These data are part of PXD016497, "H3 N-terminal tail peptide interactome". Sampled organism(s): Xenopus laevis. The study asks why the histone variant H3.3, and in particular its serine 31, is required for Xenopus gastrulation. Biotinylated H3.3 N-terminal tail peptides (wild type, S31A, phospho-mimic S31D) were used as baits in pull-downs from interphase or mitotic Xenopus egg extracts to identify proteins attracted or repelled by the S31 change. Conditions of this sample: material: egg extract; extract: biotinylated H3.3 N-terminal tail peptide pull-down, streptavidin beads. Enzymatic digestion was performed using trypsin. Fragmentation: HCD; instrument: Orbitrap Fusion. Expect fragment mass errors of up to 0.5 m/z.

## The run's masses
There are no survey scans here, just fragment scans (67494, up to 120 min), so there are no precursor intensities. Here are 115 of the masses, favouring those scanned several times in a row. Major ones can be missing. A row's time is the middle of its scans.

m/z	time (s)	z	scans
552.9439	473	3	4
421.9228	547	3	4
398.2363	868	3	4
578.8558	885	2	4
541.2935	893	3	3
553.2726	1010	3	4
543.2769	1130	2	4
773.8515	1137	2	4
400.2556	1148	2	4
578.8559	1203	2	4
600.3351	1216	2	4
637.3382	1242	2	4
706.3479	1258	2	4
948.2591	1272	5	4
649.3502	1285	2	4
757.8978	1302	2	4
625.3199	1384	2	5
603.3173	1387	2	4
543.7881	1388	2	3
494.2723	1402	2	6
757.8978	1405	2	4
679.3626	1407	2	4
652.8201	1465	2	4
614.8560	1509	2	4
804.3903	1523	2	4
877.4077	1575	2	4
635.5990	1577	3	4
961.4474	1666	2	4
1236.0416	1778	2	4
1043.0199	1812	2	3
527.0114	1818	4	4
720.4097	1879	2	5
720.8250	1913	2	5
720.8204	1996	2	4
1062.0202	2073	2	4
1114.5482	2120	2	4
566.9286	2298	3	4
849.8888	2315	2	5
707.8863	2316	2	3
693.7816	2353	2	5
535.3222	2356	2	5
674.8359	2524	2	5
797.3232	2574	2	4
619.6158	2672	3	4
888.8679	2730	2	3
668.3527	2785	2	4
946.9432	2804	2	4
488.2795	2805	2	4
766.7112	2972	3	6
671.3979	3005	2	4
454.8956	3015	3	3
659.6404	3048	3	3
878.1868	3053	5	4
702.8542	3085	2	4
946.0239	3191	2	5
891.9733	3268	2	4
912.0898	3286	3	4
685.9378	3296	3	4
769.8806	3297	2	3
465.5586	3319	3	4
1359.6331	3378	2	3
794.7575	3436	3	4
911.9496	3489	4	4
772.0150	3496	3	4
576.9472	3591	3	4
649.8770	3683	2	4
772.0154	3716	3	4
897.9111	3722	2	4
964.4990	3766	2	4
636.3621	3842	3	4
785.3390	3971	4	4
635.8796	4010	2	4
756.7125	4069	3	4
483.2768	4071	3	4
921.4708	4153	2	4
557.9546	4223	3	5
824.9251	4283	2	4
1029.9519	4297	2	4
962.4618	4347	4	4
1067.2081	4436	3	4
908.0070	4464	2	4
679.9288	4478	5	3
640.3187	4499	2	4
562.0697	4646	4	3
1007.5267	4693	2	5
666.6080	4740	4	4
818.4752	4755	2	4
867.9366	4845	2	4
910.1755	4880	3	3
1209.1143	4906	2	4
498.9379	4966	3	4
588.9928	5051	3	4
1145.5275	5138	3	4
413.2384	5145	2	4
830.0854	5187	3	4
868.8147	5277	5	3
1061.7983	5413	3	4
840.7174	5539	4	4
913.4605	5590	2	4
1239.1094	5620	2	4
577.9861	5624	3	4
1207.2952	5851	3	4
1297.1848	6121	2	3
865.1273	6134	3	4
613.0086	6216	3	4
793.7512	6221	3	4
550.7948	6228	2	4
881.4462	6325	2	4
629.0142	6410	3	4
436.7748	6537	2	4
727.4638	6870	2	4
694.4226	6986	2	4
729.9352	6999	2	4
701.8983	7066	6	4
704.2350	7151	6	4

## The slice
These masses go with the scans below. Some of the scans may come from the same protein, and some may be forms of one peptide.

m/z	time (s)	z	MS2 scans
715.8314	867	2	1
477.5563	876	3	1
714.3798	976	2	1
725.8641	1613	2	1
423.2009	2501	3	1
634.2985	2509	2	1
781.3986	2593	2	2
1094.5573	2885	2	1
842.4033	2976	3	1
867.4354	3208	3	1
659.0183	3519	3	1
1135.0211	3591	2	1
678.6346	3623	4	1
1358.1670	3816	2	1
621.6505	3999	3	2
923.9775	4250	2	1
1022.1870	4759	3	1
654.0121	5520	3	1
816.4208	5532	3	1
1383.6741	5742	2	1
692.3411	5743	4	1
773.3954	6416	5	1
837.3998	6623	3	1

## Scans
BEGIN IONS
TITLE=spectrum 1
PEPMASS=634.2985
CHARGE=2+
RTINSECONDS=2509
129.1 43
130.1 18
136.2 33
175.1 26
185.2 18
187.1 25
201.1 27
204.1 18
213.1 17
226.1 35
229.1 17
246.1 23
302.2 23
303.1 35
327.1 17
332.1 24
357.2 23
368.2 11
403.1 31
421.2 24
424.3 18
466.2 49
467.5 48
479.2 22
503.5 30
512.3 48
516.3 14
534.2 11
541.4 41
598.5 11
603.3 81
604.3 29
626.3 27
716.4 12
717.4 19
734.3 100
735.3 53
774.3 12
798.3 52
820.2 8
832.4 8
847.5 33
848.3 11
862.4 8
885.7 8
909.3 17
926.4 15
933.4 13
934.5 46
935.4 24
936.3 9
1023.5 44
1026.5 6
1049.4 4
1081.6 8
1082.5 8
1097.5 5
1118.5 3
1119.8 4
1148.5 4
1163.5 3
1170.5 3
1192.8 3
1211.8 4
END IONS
Top hit: ADFSIMHYAGR (0.99)
Protein: Myosin-9 (myh9.S, A0A1L8GGP5)
Fragment matches:
  734.3 y6
  603.3 y5
  735.3 y6 iso1
  466.2 y4
  934.5 y8
  541.4 y9++
  303.1 y3
  847.5 y7
  136.2 imm(Y)
  403.1 b4-H2O
  604.3 y5 iso1
  175.1 y1
  187.1 b2
  935.4 y8 iso1
  421.2 b4
  302.2 y5++
  424.3 y7++
  516.3 b5-H2O
  716.4 y6-H2O
  368.2 y6++
  848.3 y7 iso1
  534.2 b5
  1081.6 y9

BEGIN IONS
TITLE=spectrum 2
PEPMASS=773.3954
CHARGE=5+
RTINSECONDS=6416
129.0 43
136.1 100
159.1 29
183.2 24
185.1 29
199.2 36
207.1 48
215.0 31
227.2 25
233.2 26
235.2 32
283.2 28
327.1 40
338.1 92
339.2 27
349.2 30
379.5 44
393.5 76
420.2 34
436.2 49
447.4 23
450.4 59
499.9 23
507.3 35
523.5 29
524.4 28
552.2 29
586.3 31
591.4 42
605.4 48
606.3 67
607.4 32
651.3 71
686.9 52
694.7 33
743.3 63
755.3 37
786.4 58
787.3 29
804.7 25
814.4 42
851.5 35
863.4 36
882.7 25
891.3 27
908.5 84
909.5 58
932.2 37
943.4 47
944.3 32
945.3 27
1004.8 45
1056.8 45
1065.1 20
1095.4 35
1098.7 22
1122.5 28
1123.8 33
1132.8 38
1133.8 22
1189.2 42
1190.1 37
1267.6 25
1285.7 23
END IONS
Top hit: DERTFHIFYYLLSGAGEHLQSDLLLEAYNKYR as its M+1 isotope (0.90)
Protein: Myosin-9 (myh9.S, A0A1L8GGP5)
Fragment matches:
  136.1 imm(Y)
  338.1 y2
  743.3 y5
  450.4 b7++
  786.4 b6
  686.9 b10++
  605.4 b9++
  943.4 y7
  814.4 y6
  1189.2 y21++
  1132.8 y20++
  932.2 y15++
  944.3 y7 iso1
  787.3 b6 iso1

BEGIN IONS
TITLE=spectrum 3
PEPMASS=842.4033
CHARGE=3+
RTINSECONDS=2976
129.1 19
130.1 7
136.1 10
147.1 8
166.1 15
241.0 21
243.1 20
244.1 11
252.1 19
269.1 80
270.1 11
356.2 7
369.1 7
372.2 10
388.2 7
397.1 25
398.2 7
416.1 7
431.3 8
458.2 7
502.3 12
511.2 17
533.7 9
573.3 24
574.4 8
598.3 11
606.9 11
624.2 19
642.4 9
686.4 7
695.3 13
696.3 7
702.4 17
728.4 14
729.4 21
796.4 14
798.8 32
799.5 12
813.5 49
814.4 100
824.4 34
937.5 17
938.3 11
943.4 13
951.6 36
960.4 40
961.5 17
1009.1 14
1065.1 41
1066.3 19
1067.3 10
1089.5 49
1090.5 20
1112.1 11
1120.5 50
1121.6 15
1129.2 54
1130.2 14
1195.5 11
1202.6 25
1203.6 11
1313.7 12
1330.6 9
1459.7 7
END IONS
Top hit: MHQNIAELEEQLEEEEAARQK (0.99)
Protein: Myosin-9 (myh9.S, A0A1L8GGP5)
Fragment matches:
  814.4 y7-NH3
  269.1 b2
  1129.2 y19++
  1120.5 y19-H2O++ or y19-NH3++
  1089.5 y9
  1065.1 y18++
  960.4 y8
  951.6 y16++
  824.4 b7
  798.8 y20+++
  1202.6 y10
  397.1 b3
  573.3 y5
  241.0 a2
  1090.5 y9 iso1
  624.2 b5
  129.1 y1-H2O
  961.5 y8 iso1
  937.5 b8
  702.4 y6
  511.2 b4
  796.4 a7
  695.3 b6
  943.4 y8-NH3
  502.3 y4
  1195.5 b10
  1203.6 y10 iso1
  598.3 b10++
  938.3 b8 iso1
  533.7 b9++
  1330.6 y11
  147.1 y1
  574.4 y5 iso1
  431.3 y3
  398.2 b3 iso1
  416.1 y7++
  1459.7 y12
  369.1 a3
  696.3 b6 iso1

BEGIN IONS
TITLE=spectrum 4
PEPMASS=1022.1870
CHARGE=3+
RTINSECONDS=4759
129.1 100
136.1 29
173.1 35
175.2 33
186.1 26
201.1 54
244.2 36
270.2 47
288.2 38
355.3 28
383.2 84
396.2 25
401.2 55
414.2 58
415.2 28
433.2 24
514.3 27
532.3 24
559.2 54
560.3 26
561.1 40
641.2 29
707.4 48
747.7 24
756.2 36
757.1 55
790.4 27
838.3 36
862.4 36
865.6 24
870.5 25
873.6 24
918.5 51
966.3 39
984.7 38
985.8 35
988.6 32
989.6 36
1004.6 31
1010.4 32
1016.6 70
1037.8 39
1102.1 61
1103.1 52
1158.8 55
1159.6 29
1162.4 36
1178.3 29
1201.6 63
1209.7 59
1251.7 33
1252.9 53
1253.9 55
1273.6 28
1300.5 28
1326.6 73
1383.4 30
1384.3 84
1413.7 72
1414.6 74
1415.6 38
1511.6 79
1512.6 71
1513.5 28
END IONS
Top hit: LGKDFSTIESQLQDTQELLQEETRQK (0.90)
Protein: Myosin-9 (myh9.S, A0A1L8GGP5)
Fragment matches:
  129.1 y1-H2O
  1326.6 y22++
  1102.1 y18++
  414.2 b4
  1158.8 y19++
  1252.9 y21++
  918.5 y7
  561.1 b5
  1037.8 y17++
  984.7 y25+++
  862.4 b8
  1273.6 y10
  514.3 y4-H2O
  790.4 y6
  396.2 b4-H2O
  532.3 y4
  873.6 y14++

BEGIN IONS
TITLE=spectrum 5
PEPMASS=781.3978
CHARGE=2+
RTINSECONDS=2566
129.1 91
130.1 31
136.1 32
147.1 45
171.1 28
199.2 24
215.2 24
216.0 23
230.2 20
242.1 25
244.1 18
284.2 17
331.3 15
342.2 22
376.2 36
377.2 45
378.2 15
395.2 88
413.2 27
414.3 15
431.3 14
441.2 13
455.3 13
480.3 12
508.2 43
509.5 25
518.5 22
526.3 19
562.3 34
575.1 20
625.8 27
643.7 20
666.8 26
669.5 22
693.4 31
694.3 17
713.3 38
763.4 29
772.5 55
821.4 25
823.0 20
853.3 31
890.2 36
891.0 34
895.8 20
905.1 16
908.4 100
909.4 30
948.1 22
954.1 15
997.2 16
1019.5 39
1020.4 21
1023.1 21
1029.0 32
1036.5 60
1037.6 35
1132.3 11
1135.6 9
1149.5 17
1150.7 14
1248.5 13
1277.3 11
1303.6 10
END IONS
Top hit: (-17.03)-QISTLQSQMADTKK (0.99)
Protein: Myosin-9 (myh9.S, A0A1L8GGP5)
Fragment matches:
  908.4 y8
  129.1 y1-H2O
  395.2 b4-H2O
  1036.5 y9
  772.5 precursor-H2O++
  147.1 y1
  508.2 b5-H2O
  1019.5 y9-NH3
  376.2 y3
  1037.6 y9 iso1
  562.3 y5
  693.4 y6
  909.4 y8 iso1
  625.8 y11++
  413.2 b4
  821.4 y7
  669.5 y12++
  1020.4 y9-NH3 iso1
  526.3 b5
  1149.5 y10
  694.3 y6 iso1
  284.2 a3
  1150.7 y10 iso1

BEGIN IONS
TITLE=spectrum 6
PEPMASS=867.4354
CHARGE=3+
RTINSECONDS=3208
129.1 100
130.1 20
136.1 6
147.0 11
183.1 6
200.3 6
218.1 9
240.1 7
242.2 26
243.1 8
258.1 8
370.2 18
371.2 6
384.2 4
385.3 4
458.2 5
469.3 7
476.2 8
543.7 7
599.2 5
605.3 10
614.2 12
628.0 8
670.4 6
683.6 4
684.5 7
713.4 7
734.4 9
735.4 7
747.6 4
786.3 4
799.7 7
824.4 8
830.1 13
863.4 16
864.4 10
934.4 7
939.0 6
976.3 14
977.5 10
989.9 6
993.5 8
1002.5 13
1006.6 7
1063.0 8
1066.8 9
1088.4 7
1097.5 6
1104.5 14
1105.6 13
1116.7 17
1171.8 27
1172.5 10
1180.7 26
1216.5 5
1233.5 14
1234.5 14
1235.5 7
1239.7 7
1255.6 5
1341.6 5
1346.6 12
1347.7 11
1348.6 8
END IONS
Top hit: LKQVEDEKNGLLEQLEEEEEAK (0.99)
Protein: Myosin-9 (myh9.S, A0A1L8GGP5)
Fragment matches:
  129.1 y1-H2O
  242.2 b2
  370.2 b3
  863.4 y7
  976.3 y8
  1233.5 y10
  1104.5 y9
  830.1 y21+++
  1002.5 y17++
  1346.6 y11
  1347.7 y11 iso1
  147.0 y1
  605.3 y5
  864.4 y7 iso1
  1066.8 y18++
  734.4 y6
  218.1 y2
  1063.0 b18++
  824.4 b7-H2O
  476.2 y4
  628.0 b11++
  713.4 b6
  684.5 b12++
  469.3 b4
  371.2 b3 iso1
  1216.5 y10-NH3
  458.2 y4-H2O

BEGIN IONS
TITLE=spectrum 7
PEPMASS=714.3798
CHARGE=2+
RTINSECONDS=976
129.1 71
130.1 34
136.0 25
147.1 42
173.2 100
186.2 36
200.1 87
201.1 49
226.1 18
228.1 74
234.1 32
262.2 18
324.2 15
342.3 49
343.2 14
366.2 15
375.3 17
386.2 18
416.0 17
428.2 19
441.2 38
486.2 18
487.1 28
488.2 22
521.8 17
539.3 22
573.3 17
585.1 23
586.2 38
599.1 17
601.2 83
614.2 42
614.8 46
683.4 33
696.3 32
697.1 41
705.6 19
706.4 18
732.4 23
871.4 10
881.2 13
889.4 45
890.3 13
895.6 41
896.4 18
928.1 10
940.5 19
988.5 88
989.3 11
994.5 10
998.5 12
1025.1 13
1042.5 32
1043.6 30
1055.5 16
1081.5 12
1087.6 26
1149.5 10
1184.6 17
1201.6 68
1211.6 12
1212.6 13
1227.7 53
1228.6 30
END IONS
Top hit: TVGQFYKEQLSK (0.99)
Protein: Myosin-9 (myh9.S, A0A1L8GGP5)
Fragment matches:
  173.2 a2
  129.1 y1-H2O
  1227.7 y10
  614.8 y10++
  147.1 y1
  895.6 y7
  696.3 b6
  234.1 y2
  1042.5 y8
  1228.6 y10 iso1
  136.0 imm(Y)
  732.4 y6
  705.6 precursor-H2O++
  386.2 b4
  896.4 y7 iso1
  521.8 y8++
  1081.5 b9

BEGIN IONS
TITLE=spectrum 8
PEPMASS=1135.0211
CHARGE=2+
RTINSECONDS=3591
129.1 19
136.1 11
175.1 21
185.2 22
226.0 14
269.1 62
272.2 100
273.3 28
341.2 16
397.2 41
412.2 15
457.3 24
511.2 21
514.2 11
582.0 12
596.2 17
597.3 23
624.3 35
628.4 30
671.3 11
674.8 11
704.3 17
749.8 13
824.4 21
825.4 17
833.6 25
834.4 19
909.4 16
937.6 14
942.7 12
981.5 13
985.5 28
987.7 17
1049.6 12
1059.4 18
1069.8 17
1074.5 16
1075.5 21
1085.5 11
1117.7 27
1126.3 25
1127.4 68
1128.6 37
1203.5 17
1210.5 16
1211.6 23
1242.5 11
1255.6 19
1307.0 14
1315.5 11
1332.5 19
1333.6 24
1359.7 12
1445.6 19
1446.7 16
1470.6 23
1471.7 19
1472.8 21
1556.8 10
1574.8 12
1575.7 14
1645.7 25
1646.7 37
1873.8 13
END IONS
Against scan 3, the neutral mass is about 256.16 Da lighter. Recurring here: that scan's b2, b3, b4, b5, b7 and b8. Shifted by that mass: that scan's y3 to 175.1 (y1 here), y8 to 704.3 (y6 here), y11 to 1074.5 (y9 here), y12 to 1203.5 (y10 here).
Top hit: MHQNIAELEEQLEEEEAAR (0.99)
Protein: Myosin-9 (myh9.S, A0A1L8GGP5)
Fragment matches:
  269.1 b2
  397.2 b3
  624.3 b5
  1126.3 precursor-H2O++
  1645.7 y14
  511.2 b4
  824.4 b7
  175.1 y1
  1445.6 y12
  1332.5 y11
  704.3 y6
  1069.8 y18++
  1203.5 y10
  596.2 a5
  909.4 a8
  1074.5 y9
  1446.7 y12 iso1
  937.6 b8
  1575.7 y13 iso1
  1049.6 b9-NH3
  1574.8 y13
  1315.5 y11-NH3

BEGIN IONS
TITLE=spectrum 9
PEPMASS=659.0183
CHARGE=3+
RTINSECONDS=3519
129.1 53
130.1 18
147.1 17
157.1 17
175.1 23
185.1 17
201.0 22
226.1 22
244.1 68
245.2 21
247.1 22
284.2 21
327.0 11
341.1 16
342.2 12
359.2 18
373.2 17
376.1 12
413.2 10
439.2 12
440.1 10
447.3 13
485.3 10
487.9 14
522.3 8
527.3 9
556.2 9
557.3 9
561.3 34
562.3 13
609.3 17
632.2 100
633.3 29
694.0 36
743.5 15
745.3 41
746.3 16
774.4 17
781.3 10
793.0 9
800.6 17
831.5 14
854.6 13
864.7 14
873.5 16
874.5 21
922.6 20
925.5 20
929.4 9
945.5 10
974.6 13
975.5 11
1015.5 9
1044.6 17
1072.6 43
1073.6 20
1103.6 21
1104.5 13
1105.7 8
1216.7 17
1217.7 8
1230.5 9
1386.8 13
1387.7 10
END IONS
Top hit: MDENVGLLETVEELKKK (0.99)
Protein: Myosin-9 (myh9.S, A0A1L8GGP5)
Fragment matches:
  129.1 y1-H2O
  694.0 y12++
  561.3 a5
  247.1 b2
  1103.6 y9
  922.6 y16++
  800.6 y14++
  147.1 y1
  774.4 y6
  1216.7 y10
  873.5 y7
  743.5 y13++
  487.9 y8++
  1104.5 y9 iso1
  1386.8 y12
  974.6 y8
  376.1 b3
  1387.7 y12 iso1
  1217.7 y10 iso1

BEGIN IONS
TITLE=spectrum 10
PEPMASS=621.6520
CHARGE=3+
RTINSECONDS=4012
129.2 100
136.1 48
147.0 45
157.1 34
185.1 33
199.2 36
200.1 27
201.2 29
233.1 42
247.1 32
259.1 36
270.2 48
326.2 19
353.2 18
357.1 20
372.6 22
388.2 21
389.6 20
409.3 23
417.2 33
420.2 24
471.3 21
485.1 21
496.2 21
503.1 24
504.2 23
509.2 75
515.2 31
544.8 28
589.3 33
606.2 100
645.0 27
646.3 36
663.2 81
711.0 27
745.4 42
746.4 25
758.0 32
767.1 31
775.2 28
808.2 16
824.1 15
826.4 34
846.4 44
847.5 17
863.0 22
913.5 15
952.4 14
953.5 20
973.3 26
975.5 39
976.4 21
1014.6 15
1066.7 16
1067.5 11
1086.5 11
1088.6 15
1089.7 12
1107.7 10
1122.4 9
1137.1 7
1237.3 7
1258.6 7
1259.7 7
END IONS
Top hit: M(+15.99)DENVGLLETVEELKK (0.99)
Protein: Myosin-9 (myh9.S, A0A1L8GGP5)
Fragment matches:
  509.2 b9++
  147.0 y1
  846.4 y7
  745.4 y6
  975.5 y8
  646.3 y5
  544.8 y9++
  775.2 b7
  746.4 y6 iso1
  420.2 y11+++
  388.2 y3
  976.4 y8 iso1
  847.5 y7 iso1
  1088.6 y9
  1089.7 y9 iso1
  1258.6 y11
  1259.7 y11 iso1

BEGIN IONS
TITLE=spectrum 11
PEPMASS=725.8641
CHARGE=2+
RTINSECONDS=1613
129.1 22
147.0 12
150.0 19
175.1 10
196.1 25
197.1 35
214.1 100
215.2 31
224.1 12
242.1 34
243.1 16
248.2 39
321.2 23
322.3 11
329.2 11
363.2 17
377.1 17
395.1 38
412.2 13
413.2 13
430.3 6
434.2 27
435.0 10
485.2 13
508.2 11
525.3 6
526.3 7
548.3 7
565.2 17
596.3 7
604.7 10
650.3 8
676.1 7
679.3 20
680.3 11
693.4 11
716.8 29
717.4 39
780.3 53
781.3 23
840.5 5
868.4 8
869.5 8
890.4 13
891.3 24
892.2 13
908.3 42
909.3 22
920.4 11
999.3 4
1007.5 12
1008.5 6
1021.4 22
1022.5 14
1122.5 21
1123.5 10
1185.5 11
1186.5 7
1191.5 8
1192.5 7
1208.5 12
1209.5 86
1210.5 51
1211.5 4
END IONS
Top hit: QISTLQSQMADTK (0.99)
Protein: Myosin-9 (myh9.S, A0A1L8GGP5)
Fragment matches:
  214.1 a2
  1209.5 y11
  780.3 y7
  1210.5 y11 iso1
  908.3 y8
  248.2 y2
  242.1 b2
  716.8 precursor-H2O++
  434.2 y4
  891.3 y8-NH3
  781.3 y7 iso1
  1021.4 y9
  129.1 y1-H2O
  909.3 y8 iso1
  1122.5 y10
  363.2 y3
  565.2 y5
  1022.5 y9 iso1
  413.2 b4-NH3
  890.4 y8-H2O
  892.2 y8-NH3 iso1
  412.2 b4-H2O
  147.0 y1
  224.1 b2-H2O
  693.4 y6
  1185.5 b11-H2O
  329.2 b3
  435.0 y4 iso1
  1123.5 y10 iso1
  868.4 b8-H2O
  1191.5 y11-H2O
  676.1 y6-NH3
  526.3 b5-NH3
  548.3 y5-NH3
  596.3 y11-H2O++
  525.3 b5-H2O
  430.3 b4
  999.3 b9-H2O

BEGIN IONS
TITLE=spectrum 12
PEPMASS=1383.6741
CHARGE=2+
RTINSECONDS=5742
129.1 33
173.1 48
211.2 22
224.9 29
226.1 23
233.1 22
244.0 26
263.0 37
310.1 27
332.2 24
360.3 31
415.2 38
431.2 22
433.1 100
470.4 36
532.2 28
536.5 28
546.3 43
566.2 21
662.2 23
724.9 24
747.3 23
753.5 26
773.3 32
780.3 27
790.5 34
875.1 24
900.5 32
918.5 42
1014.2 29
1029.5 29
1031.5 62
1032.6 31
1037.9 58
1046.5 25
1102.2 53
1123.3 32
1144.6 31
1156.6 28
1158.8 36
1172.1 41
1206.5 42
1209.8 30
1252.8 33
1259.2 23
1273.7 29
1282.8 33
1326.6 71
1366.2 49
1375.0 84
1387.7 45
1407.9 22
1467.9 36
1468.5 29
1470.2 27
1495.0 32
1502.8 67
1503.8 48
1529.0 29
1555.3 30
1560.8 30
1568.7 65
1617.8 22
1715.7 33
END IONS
Relative to scan 4, this peptide measures about 298.21 Da lighter. The peaks in common include that scan's y6, y7, y10, y17++, y18++, y19++, y21++ and y22++. Moved by the same mass: scan 4's b5 to 263.0 (b2 here).
Top hit: DFSTIESQLQDTQELLQEETRQK (0.99)
Protein: Myosin-9 (myh9.S, A0A1L8GGP5)
Fragment matches:
  433.1 b4-H2O
  1375.0 precursor-H2O++
  1326.6 y22++
  1502.8 y12
  1031.5 y8
  1037.9 y17++
  1102.2 y18++
  1503.8 y12 iso1
  546.3 b5-H2O
  918.5 y7
  263.0 b2
  1158.8 y19++
  790.5 y6
  129.1 y1-H2O
  1252.8 y21++
  1032.6 y8 iso1
  1144.6 y9
  1273.7 y10
  532.2 y4
  780.3 b7
  332.2 b3-H2O
  1617.8 y13
  431.2 y3

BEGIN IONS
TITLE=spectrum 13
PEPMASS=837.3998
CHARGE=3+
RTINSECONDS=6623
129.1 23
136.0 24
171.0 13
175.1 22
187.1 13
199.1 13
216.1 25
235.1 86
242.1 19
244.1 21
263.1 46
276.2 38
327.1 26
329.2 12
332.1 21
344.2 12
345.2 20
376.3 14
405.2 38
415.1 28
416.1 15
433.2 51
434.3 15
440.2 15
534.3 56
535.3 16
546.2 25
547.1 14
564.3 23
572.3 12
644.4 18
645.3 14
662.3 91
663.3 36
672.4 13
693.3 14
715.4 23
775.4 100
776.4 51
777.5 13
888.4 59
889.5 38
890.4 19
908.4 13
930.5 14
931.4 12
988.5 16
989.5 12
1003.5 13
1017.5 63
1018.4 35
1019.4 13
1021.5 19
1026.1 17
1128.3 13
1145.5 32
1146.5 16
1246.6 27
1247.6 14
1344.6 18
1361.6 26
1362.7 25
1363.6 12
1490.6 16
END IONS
Compared with scan 12, the neutral mass is about 256.16 Da lighter. Shared peaks include that scan's b2. Shifted by that mass: that scan's y3 to 175.1 (y1 here), y4 to 276.2 (y2 here), y6 to 534.3 (y4 here), y7 to 662.3 (y5 here), y8 to 775.4 (y6 here).
Top hit: DFSTIESQLQDTQELLQEETR (0.99)
Protein: Myosin-9 (myh9.S, A0A1L8GGP5)
Fragment matches:
  775.4 y6
  662.3 y5
  235.1 a2
  1017.5 y8
  888.4 y7
  534.3 y4
  433.2 b4-H2O
  776.4 y6 iso1
  263.1 b2
  889.5 y7 iso1
  405.2 y3
  276.2 y2
  663.3 y5 iso1
  1018.4 y8 iso1
  1145.5 y9
  1246.6 y10
  1361.6 y11
  546.2 b5-H2O
  1362.7 y11 iso1
  564.3 b5
  175.1 y1
  332.1 b3-H2O
  1021.5 b9
  644.4 y5-H2O
  1344.6 y11-NH3
  535.3 y4 iso1
  1146.5 y9 iso1
  434.3 b4-H2O iso1
  693.3 b6
  1247.6 y10 iso1
  908.4 b8
  1003.5 b9-H2O
  672.4 y11-H2O++

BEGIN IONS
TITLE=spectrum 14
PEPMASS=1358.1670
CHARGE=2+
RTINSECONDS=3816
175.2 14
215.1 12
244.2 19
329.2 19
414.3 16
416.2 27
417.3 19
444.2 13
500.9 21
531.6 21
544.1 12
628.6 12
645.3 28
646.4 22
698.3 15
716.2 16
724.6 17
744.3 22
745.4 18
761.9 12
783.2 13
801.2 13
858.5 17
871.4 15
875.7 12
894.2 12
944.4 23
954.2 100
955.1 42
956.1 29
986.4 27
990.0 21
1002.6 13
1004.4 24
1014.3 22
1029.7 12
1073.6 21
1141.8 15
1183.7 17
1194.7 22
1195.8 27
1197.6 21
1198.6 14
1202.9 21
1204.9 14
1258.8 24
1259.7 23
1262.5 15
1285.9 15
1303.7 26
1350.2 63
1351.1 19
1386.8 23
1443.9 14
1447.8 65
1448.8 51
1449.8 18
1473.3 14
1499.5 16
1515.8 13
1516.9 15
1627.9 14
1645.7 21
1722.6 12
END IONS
Top hit: ISQLEEELEEEQGNTELVNDRLK (0.90)
Protein: Myosin-9 (myh9.S, A0A1L8GGP5)
Fragment matches:
  645.3 y5
  416.2 y3
  986.4 y8
  1258.8 y11
  1386.8 y12
  1259.7 y11 iso1
  744.3 y6
  329.2 b3
  1183.7 y10-H2O or b10-NH3
  414.3 a4
  1516.9 y13 iso1
  1515.8 y13
  801.2 a7

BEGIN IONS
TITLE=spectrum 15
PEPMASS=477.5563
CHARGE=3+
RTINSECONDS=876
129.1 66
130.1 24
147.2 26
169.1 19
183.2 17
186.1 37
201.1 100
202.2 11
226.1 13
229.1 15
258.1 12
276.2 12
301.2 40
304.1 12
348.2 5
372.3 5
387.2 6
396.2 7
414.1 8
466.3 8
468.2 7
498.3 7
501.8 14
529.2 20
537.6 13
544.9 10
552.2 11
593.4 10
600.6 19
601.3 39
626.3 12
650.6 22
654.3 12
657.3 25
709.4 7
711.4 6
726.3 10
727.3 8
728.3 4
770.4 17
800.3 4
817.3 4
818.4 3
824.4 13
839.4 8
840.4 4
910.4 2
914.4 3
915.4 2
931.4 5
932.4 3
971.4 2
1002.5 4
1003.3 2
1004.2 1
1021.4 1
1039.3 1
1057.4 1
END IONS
Top hit: DLEAANQHFEEK (0.99)
Protein: Myosin-9 (myh9.S, A0A1L8GGP5)
Fragment matches:
  201.1 a2
  129.1 y1-H2O
  601.3 y10++
  147.2 y1
  229.1 b2
  501.8 y8++
  537.6 y9++
  258.1 y2-H2O
  276.2 y2
  552.2 y4
  466.3 y7++
  387.2 y3-H2O
  931.4 y7
  1002.5 y8
  817.3 y6
  800.3 y6-NH3
  914.4 y7-NH3
  932.4 y7 iso1
  1003.3 y8 iso1
  915.4 y7-NH3 iso1

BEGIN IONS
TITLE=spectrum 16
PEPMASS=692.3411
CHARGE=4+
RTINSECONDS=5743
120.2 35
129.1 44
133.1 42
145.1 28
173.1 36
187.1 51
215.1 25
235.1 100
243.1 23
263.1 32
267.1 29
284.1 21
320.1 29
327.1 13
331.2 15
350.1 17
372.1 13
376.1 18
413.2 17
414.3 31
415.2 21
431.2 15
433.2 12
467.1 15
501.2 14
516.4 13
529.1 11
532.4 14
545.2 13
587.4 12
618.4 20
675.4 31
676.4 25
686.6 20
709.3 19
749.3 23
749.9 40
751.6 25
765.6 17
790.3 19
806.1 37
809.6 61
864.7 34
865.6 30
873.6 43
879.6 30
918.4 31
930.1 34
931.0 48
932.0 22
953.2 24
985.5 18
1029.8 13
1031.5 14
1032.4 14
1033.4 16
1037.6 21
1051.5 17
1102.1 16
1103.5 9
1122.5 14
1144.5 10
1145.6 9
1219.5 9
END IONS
Same neutral mass as scan 12, in a different charge state and at about the same time. The peaks in common include scan 12's y3, y4, y6, y7, y8, y9, y17++ and y18++.
Top hit: DFSTIESQLQDTQELLQEETRQK (0.99)
Protein: Myosin-9 (myh9.S, A0A1L8GGP5)
Fragment matches:
  235.1 a2
  809.6 y13++
  129.1 y1-H2O
  873.6 y14++
  120.2 imm(F)
  930.1 y15++
  263.1 b2
  918.4 y7
  1037.6 y17++
  790.3 y6
  350.1 b3
  413.2 y3-H2O
  1102.1 y18++
  331.2 y5++
  431.2 y3
  1031.5 y8
  532.4 y4
  516.4 y8++
  433.2 b4-H2O
  1144.5 y9
  1145.6 y9 iso1

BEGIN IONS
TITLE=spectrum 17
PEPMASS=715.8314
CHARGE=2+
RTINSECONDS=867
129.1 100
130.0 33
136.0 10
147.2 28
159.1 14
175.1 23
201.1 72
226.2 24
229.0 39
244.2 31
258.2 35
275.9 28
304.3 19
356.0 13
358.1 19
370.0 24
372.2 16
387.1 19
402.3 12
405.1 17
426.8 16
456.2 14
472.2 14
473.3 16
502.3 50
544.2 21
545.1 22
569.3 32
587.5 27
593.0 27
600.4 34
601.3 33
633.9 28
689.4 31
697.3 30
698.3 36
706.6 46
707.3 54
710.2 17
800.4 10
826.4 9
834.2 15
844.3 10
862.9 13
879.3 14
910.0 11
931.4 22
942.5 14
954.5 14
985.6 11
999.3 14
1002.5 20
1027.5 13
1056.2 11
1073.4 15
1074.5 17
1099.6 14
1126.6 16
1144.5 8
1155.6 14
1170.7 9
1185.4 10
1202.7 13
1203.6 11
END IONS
The same neutral mass as scan 15, in a different charge state and at about the same time. Recurring here: scan 15's b2, y1, y2, y7 and y8.
Top hit: DLEAANQHFEEK (0.99)
Protein: Myosin-9 (myh9.S, A0A1L8GGP5)
Fragment matches:
  129.1 y1-H2O
  201.1 a2
  706.6 precursor-H2O++
  229.0 b2
  689.4 y5
  147.2 y1
  275.9 y2
  931.4 y7
  1002.5 y8
  358.1 b3
  387.1 y3-H2O
  405.1 y3
  1073.4 y9
  472.2 a5
  879.3 b8
  1155.6 b10
  1202.7 y10
  1203.6 y10 iso1

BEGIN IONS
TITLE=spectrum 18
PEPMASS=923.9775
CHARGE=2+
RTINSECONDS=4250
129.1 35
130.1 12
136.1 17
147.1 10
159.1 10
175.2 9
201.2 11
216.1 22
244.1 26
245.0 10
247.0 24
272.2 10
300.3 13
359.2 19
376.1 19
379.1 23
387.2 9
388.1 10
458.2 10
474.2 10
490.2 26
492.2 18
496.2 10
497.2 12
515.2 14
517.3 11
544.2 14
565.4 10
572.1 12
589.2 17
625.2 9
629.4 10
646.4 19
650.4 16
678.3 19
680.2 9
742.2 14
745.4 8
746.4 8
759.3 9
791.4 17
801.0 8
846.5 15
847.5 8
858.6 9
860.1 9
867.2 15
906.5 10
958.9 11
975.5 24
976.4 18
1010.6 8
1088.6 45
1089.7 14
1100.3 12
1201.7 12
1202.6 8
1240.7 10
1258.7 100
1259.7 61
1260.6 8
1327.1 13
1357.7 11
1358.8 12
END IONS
Compared with scan 10, the neutral mass is about 15.99 Da lighter. The peaks in common include scan 10's y1, y5, y6, y7, y8, y9 and y11. Moved by the same mass: scan 10's b7 to 759.3.
Top hit: MDENVGLLETVEELKK (0.99)
Protein: Myosin-9 (myh9.S, A0A1L8GGP5)
Fragment matches:
  1258.7 y11
  1259.7 y11 iso1
  1088.6 y9
  129.1 y1-H2O
  490.2 b4
  975.5 y8
  247.0 b2
  646.4 y5
  376.1 b3
  976.4 y8 iso1
  589.2 b5
  846.5 y7
  742.2 b7-NH3
  1089.7 y9 iso1
  572.1 b5-NH3
  1201.7 y10
  1358.8 y12 iso1
  517.3 y4
  1357.7 y12
  147.1 y1
  1240.7 y11-H2O
  858.6 y15++
  759.3 b7
  801.0 y14++
  847.5 y7 iso1
  1202.6 y10 iso1
  745.4 y6

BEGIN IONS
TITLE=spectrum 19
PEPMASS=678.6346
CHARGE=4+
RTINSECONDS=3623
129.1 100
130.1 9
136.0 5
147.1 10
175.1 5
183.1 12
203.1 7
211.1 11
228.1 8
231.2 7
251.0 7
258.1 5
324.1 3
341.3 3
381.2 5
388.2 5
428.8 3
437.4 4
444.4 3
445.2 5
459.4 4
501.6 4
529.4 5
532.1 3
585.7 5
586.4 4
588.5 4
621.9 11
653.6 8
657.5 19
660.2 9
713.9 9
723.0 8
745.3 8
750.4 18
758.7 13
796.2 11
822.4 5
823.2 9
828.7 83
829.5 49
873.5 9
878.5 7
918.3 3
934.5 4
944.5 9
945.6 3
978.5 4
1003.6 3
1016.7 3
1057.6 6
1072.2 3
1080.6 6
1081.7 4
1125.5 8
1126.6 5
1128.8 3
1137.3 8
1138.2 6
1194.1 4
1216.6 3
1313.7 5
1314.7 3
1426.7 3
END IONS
Top hit: VKPLLQANRFDEELLAKEVELQK as its M+1 isotope (0.99)
Protein: Myosin-9 (myh9.S, A0A1L8GGP5)
Fragment matches:
  129.1 y1-H2O
  828.7 y21+++
  750.4 b7
  758.7 y19+++
  796.2 y20+++
  211.1 b2-NH3
  147.1 y1
  944.5 y8
  873.5 y7
  745.3 y6
  228.1 b2
  1137.3 y19++
  1080.6 y18++
  1057.6 y9
  529.4 y9++
  258.1 y2-NH3
  388.2 y3
  1194.1 y20++
  437.4 y7++
  1016.7 y17++
  1003.6 b9-NH3
  945.6 y8 iso1

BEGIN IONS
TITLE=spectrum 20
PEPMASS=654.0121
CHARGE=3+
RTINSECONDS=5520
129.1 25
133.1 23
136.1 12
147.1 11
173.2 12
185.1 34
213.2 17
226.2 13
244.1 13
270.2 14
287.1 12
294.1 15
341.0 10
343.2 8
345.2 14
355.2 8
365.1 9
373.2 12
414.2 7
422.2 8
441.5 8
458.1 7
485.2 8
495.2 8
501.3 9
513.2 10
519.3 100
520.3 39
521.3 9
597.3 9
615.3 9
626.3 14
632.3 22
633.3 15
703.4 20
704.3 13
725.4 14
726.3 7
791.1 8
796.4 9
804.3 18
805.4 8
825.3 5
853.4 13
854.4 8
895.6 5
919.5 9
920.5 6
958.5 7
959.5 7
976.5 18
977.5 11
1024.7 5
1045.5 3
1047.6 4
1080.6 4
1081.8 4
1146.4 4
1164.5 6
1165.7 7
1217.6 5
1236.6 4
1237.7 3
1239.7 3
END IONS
Top hit: IVGLDQVAGMGDTALPGAFK (0.99)
Protein: Myosin-9 (myh9.S, A0A1L8GGP5)
Fragment matches:
  519.3 y5
  520.3 y5 iso1
  185.1 a2
  129.1 y1-H2O
  632.3 y6
  703.4 y7
  804.3 y8
  976.5 y10
  213.2 b2
  294.1 y2
  626.3 b6
  270.2 b3
  725.4 b7
  853.4 b9
  977.5 y10 iso1
  147.1 y1
  365.1 y3
  796.4 b8
  919.5 y9
  501.3 y5-H2O
  615.3 y6-NH3
  422.2 y4
  854.4 b9 iso1
  805.4 y8 iso1
  958.5 y10-H2O
  726.3 b7 iso1
  920.5 y9 iso1
  1164.5 y12
  1217.6 y13-H2O

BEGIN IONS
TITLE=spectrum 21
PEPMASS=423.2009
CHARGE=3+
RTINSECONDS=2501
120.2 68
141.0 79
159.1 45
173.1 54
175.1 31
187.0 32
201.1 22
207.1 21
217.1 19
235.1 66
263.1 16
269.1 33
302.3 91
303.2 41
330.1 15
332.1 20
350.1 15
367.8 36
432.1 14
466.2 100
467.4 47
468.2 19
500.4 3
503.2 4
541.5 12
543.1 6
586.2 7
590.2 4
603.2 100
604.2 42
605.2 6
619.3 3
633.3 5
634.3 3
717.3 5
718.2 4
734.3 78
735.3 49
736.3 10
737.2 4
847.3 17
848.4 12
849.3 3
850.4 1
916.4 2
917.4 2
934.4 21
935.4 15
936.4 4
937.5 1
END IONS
The same neutral mass as scan 1, in a different charge state and at about the same time. The peaks in common include scan 1's y4, y5, y5++, y6, y6++, y7, y8 and y9++.
Top hit: ADFSIMHYAGR (0.99)
Protein: Myosin-9 (myh9.S, A0A1L8GGP5)
Fragment matches:
  603.2 y5
  466.2 y4
  302.3 y5++
  734.3 y6
  120.2 imm(F)
  159.1 a2
  604.2 y5 iso1
  303.2 y3
  367.8 y6++
  187.0 b2
  175.1 y1
  934.4 y8
  847.3 y7
  935.4 y8 iso1
  541.5 y9++
  586.2 y5-NH3
  717.3 y6-NH3
  916.4 y8-H2O

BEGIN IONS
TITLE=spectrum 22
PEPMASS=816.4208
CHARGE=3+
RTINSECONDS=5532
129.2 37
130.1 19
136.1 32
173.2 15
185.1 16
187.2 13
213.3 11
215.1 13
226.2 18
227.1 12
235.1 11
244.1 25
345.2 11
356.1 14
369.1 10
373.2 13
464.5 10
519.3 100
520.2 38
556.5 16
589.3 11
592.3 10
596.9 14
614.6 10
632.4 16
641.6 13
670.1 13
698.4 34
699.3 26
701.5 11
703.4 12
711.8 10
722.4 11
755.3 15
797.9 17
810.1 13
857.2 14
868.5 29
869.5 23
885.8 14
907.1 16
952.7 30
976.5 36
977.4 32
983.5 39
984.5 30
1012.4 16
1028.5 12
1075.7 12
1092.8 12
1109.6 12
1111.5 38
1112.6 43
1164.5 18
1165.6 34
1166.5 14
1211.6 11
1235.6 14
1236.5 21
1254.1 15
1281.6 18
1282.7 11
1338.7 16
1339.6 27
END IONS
Top hit: DVDRIVGLDQVAGMGDTALPGAFK as its M+2 isotope (0.98)
Protein: Myosin-9 (myh9.S, A0A1L8GGP5)
Fragment matches:
  519.3 y5
  983.5 b9
  520.2 y5 iso1
  1111.5 b10
  976.5 y10
  698.4 b6
  1165.6 y23++
  984.5 b9 iso1
  868.5 b8
  244.1 b4++
  1281.6 b12
  1164.5 y12
  632.4 y6
  1338.7 b13
  556.5 b10++
  1012.4 b20++
  755.3 b7
  1235.6 y13
  187.2 a2
  215.1 b2
  670.1 b13++
  641.6 b12++
  703.4 y7
  1282.7 b12 iso1

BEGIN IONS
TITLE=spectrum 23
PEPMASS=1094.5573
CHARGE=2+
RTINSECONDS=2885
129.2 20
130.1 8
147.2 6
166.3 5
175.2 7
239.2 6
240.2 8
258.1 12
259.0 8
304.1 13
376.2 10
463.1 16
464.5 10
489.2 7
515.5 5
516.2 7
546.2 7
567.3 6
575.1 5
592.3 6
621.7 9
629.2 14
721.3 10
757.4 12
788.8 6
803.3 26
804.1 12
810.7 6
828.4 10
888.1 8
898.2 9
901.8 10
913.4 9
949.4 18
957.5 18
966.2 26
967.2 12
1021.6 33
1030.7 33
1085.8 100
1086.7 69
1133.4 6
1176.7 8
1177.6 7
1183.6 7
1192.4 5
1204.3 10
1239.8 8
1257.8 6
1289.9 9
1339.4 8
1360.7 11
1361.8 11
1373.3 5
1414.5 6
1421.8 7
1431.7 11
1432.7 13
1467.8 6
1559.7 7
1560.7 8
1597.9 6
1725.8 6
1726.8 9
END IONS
Top hit: KEEELQAALARVEEESTQK (0.99)
Protein: Myosin-9 (myh9.S, A0A1L8GGP5)
Fragment matches:
  1085.8 precursor-H2O++
  1021.6 b18++ or y18-H2O++
  1030.7 y18++
  966.2 y17++
  129.2 y1-H2O
  949.4 y8
  463.1 y4
  629.2 b5
  757.4 b6
  258.1 b2
  1360.7 y12
  1431.7 y13
  1361.8 y12 iso1
  376.2 y3
  721.3 y6
  901.8 y16++
  828.4 b7
  1560.7 y14 iso1
  240.2 b2-H2O
  1176.7 y10
  1239.8 b11
  516.2 b4
  1559.7 y14
  1177.6 y10 iso1
  147.2 y1
  1725.8 b15
  1467.8 b13
  592.3 y5

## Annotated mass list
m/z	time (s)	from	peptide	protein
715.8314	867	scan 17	DLEAANQHFEEK	myh9.S
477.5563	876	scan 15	DLEAANQHFEEK	myh9.S
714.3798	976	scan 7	TVGQFYKEQLSK	myh9.S
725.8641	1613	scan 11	QISTLQSQMADTK	myh9.S
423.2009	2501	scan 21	ADFSIMHYAGR	myh9.S
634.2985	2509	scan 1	ADFSIMHYAGR	myh9.S
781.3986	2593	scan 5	(-17.03)-QISTLQSQMADTKK	myh9.S
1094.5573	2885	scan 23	KEEELQAALARVEEESTQK	myh9.S
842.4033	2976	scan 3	MHQNIAELEEQLEEEEAARQK	myh9.S
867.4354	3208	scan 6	LKQVEDEKNGLLEQLEEEEEAK	myh9.S
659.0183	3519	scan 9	MDENVGLLETVEELKKK	myh9.S
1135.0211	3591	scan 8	MHQNIAELEEQLEEEEAAR	myh9.S
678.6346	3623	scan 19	VKPLLQANRFDEELLAKEVELQK as its M+1 isotope	myh9.S
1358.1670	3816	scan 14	ISQLEEELEEEQGNTELVNDRLK	myh9.S
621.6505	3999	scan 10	M(+15.99)DENVGLLETVEELKK	myh9.S
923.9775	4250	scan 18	MDENVGLLETVEELKK	myh9.S
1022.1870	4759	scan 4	LGKDFSTIESQLQDTQELLQEETRQK	myh9.S
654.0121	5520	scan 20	IVGLDQVAGMGDTALPGAFK	myh9.S
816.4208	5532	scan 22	DVDRIVGLDQVAGMGDTALPGAFK as its M+2 isotope	myh9.S
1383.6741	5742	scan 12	DFSTIESQLQDTQELLQEETRQK	myh9.S
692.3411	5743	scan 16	DFSTIESQLQDTQELLQEETRQK	myh9.S
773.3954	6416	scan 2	DERTFHIFYYLLSGAGEHLQSDLLLEAYNKYR as its M+1 isotope	myh9.S
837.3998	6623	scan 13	DFSTIESQLQDTQELLQEETR	myh9.S

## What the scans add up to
- Scans 1, 2, 3, 4, 5, 6, 7, 8, 9, 10, 11, 12, 13, 14, 15, 16, 17, 18, 19, 20, 21, 22 and 23: 19 peptides of Myosin-9 (myh9.S, A0A1L8GGP5). These scans cover residues 270-301, 566-576, 614-637, 645-656, 834-856, 941-961, 1081-1099, 1299-1324, 1331-1352, 1358-1371, 1373-1389, 1393-1404 and 1731-1753 of its 1960 residues.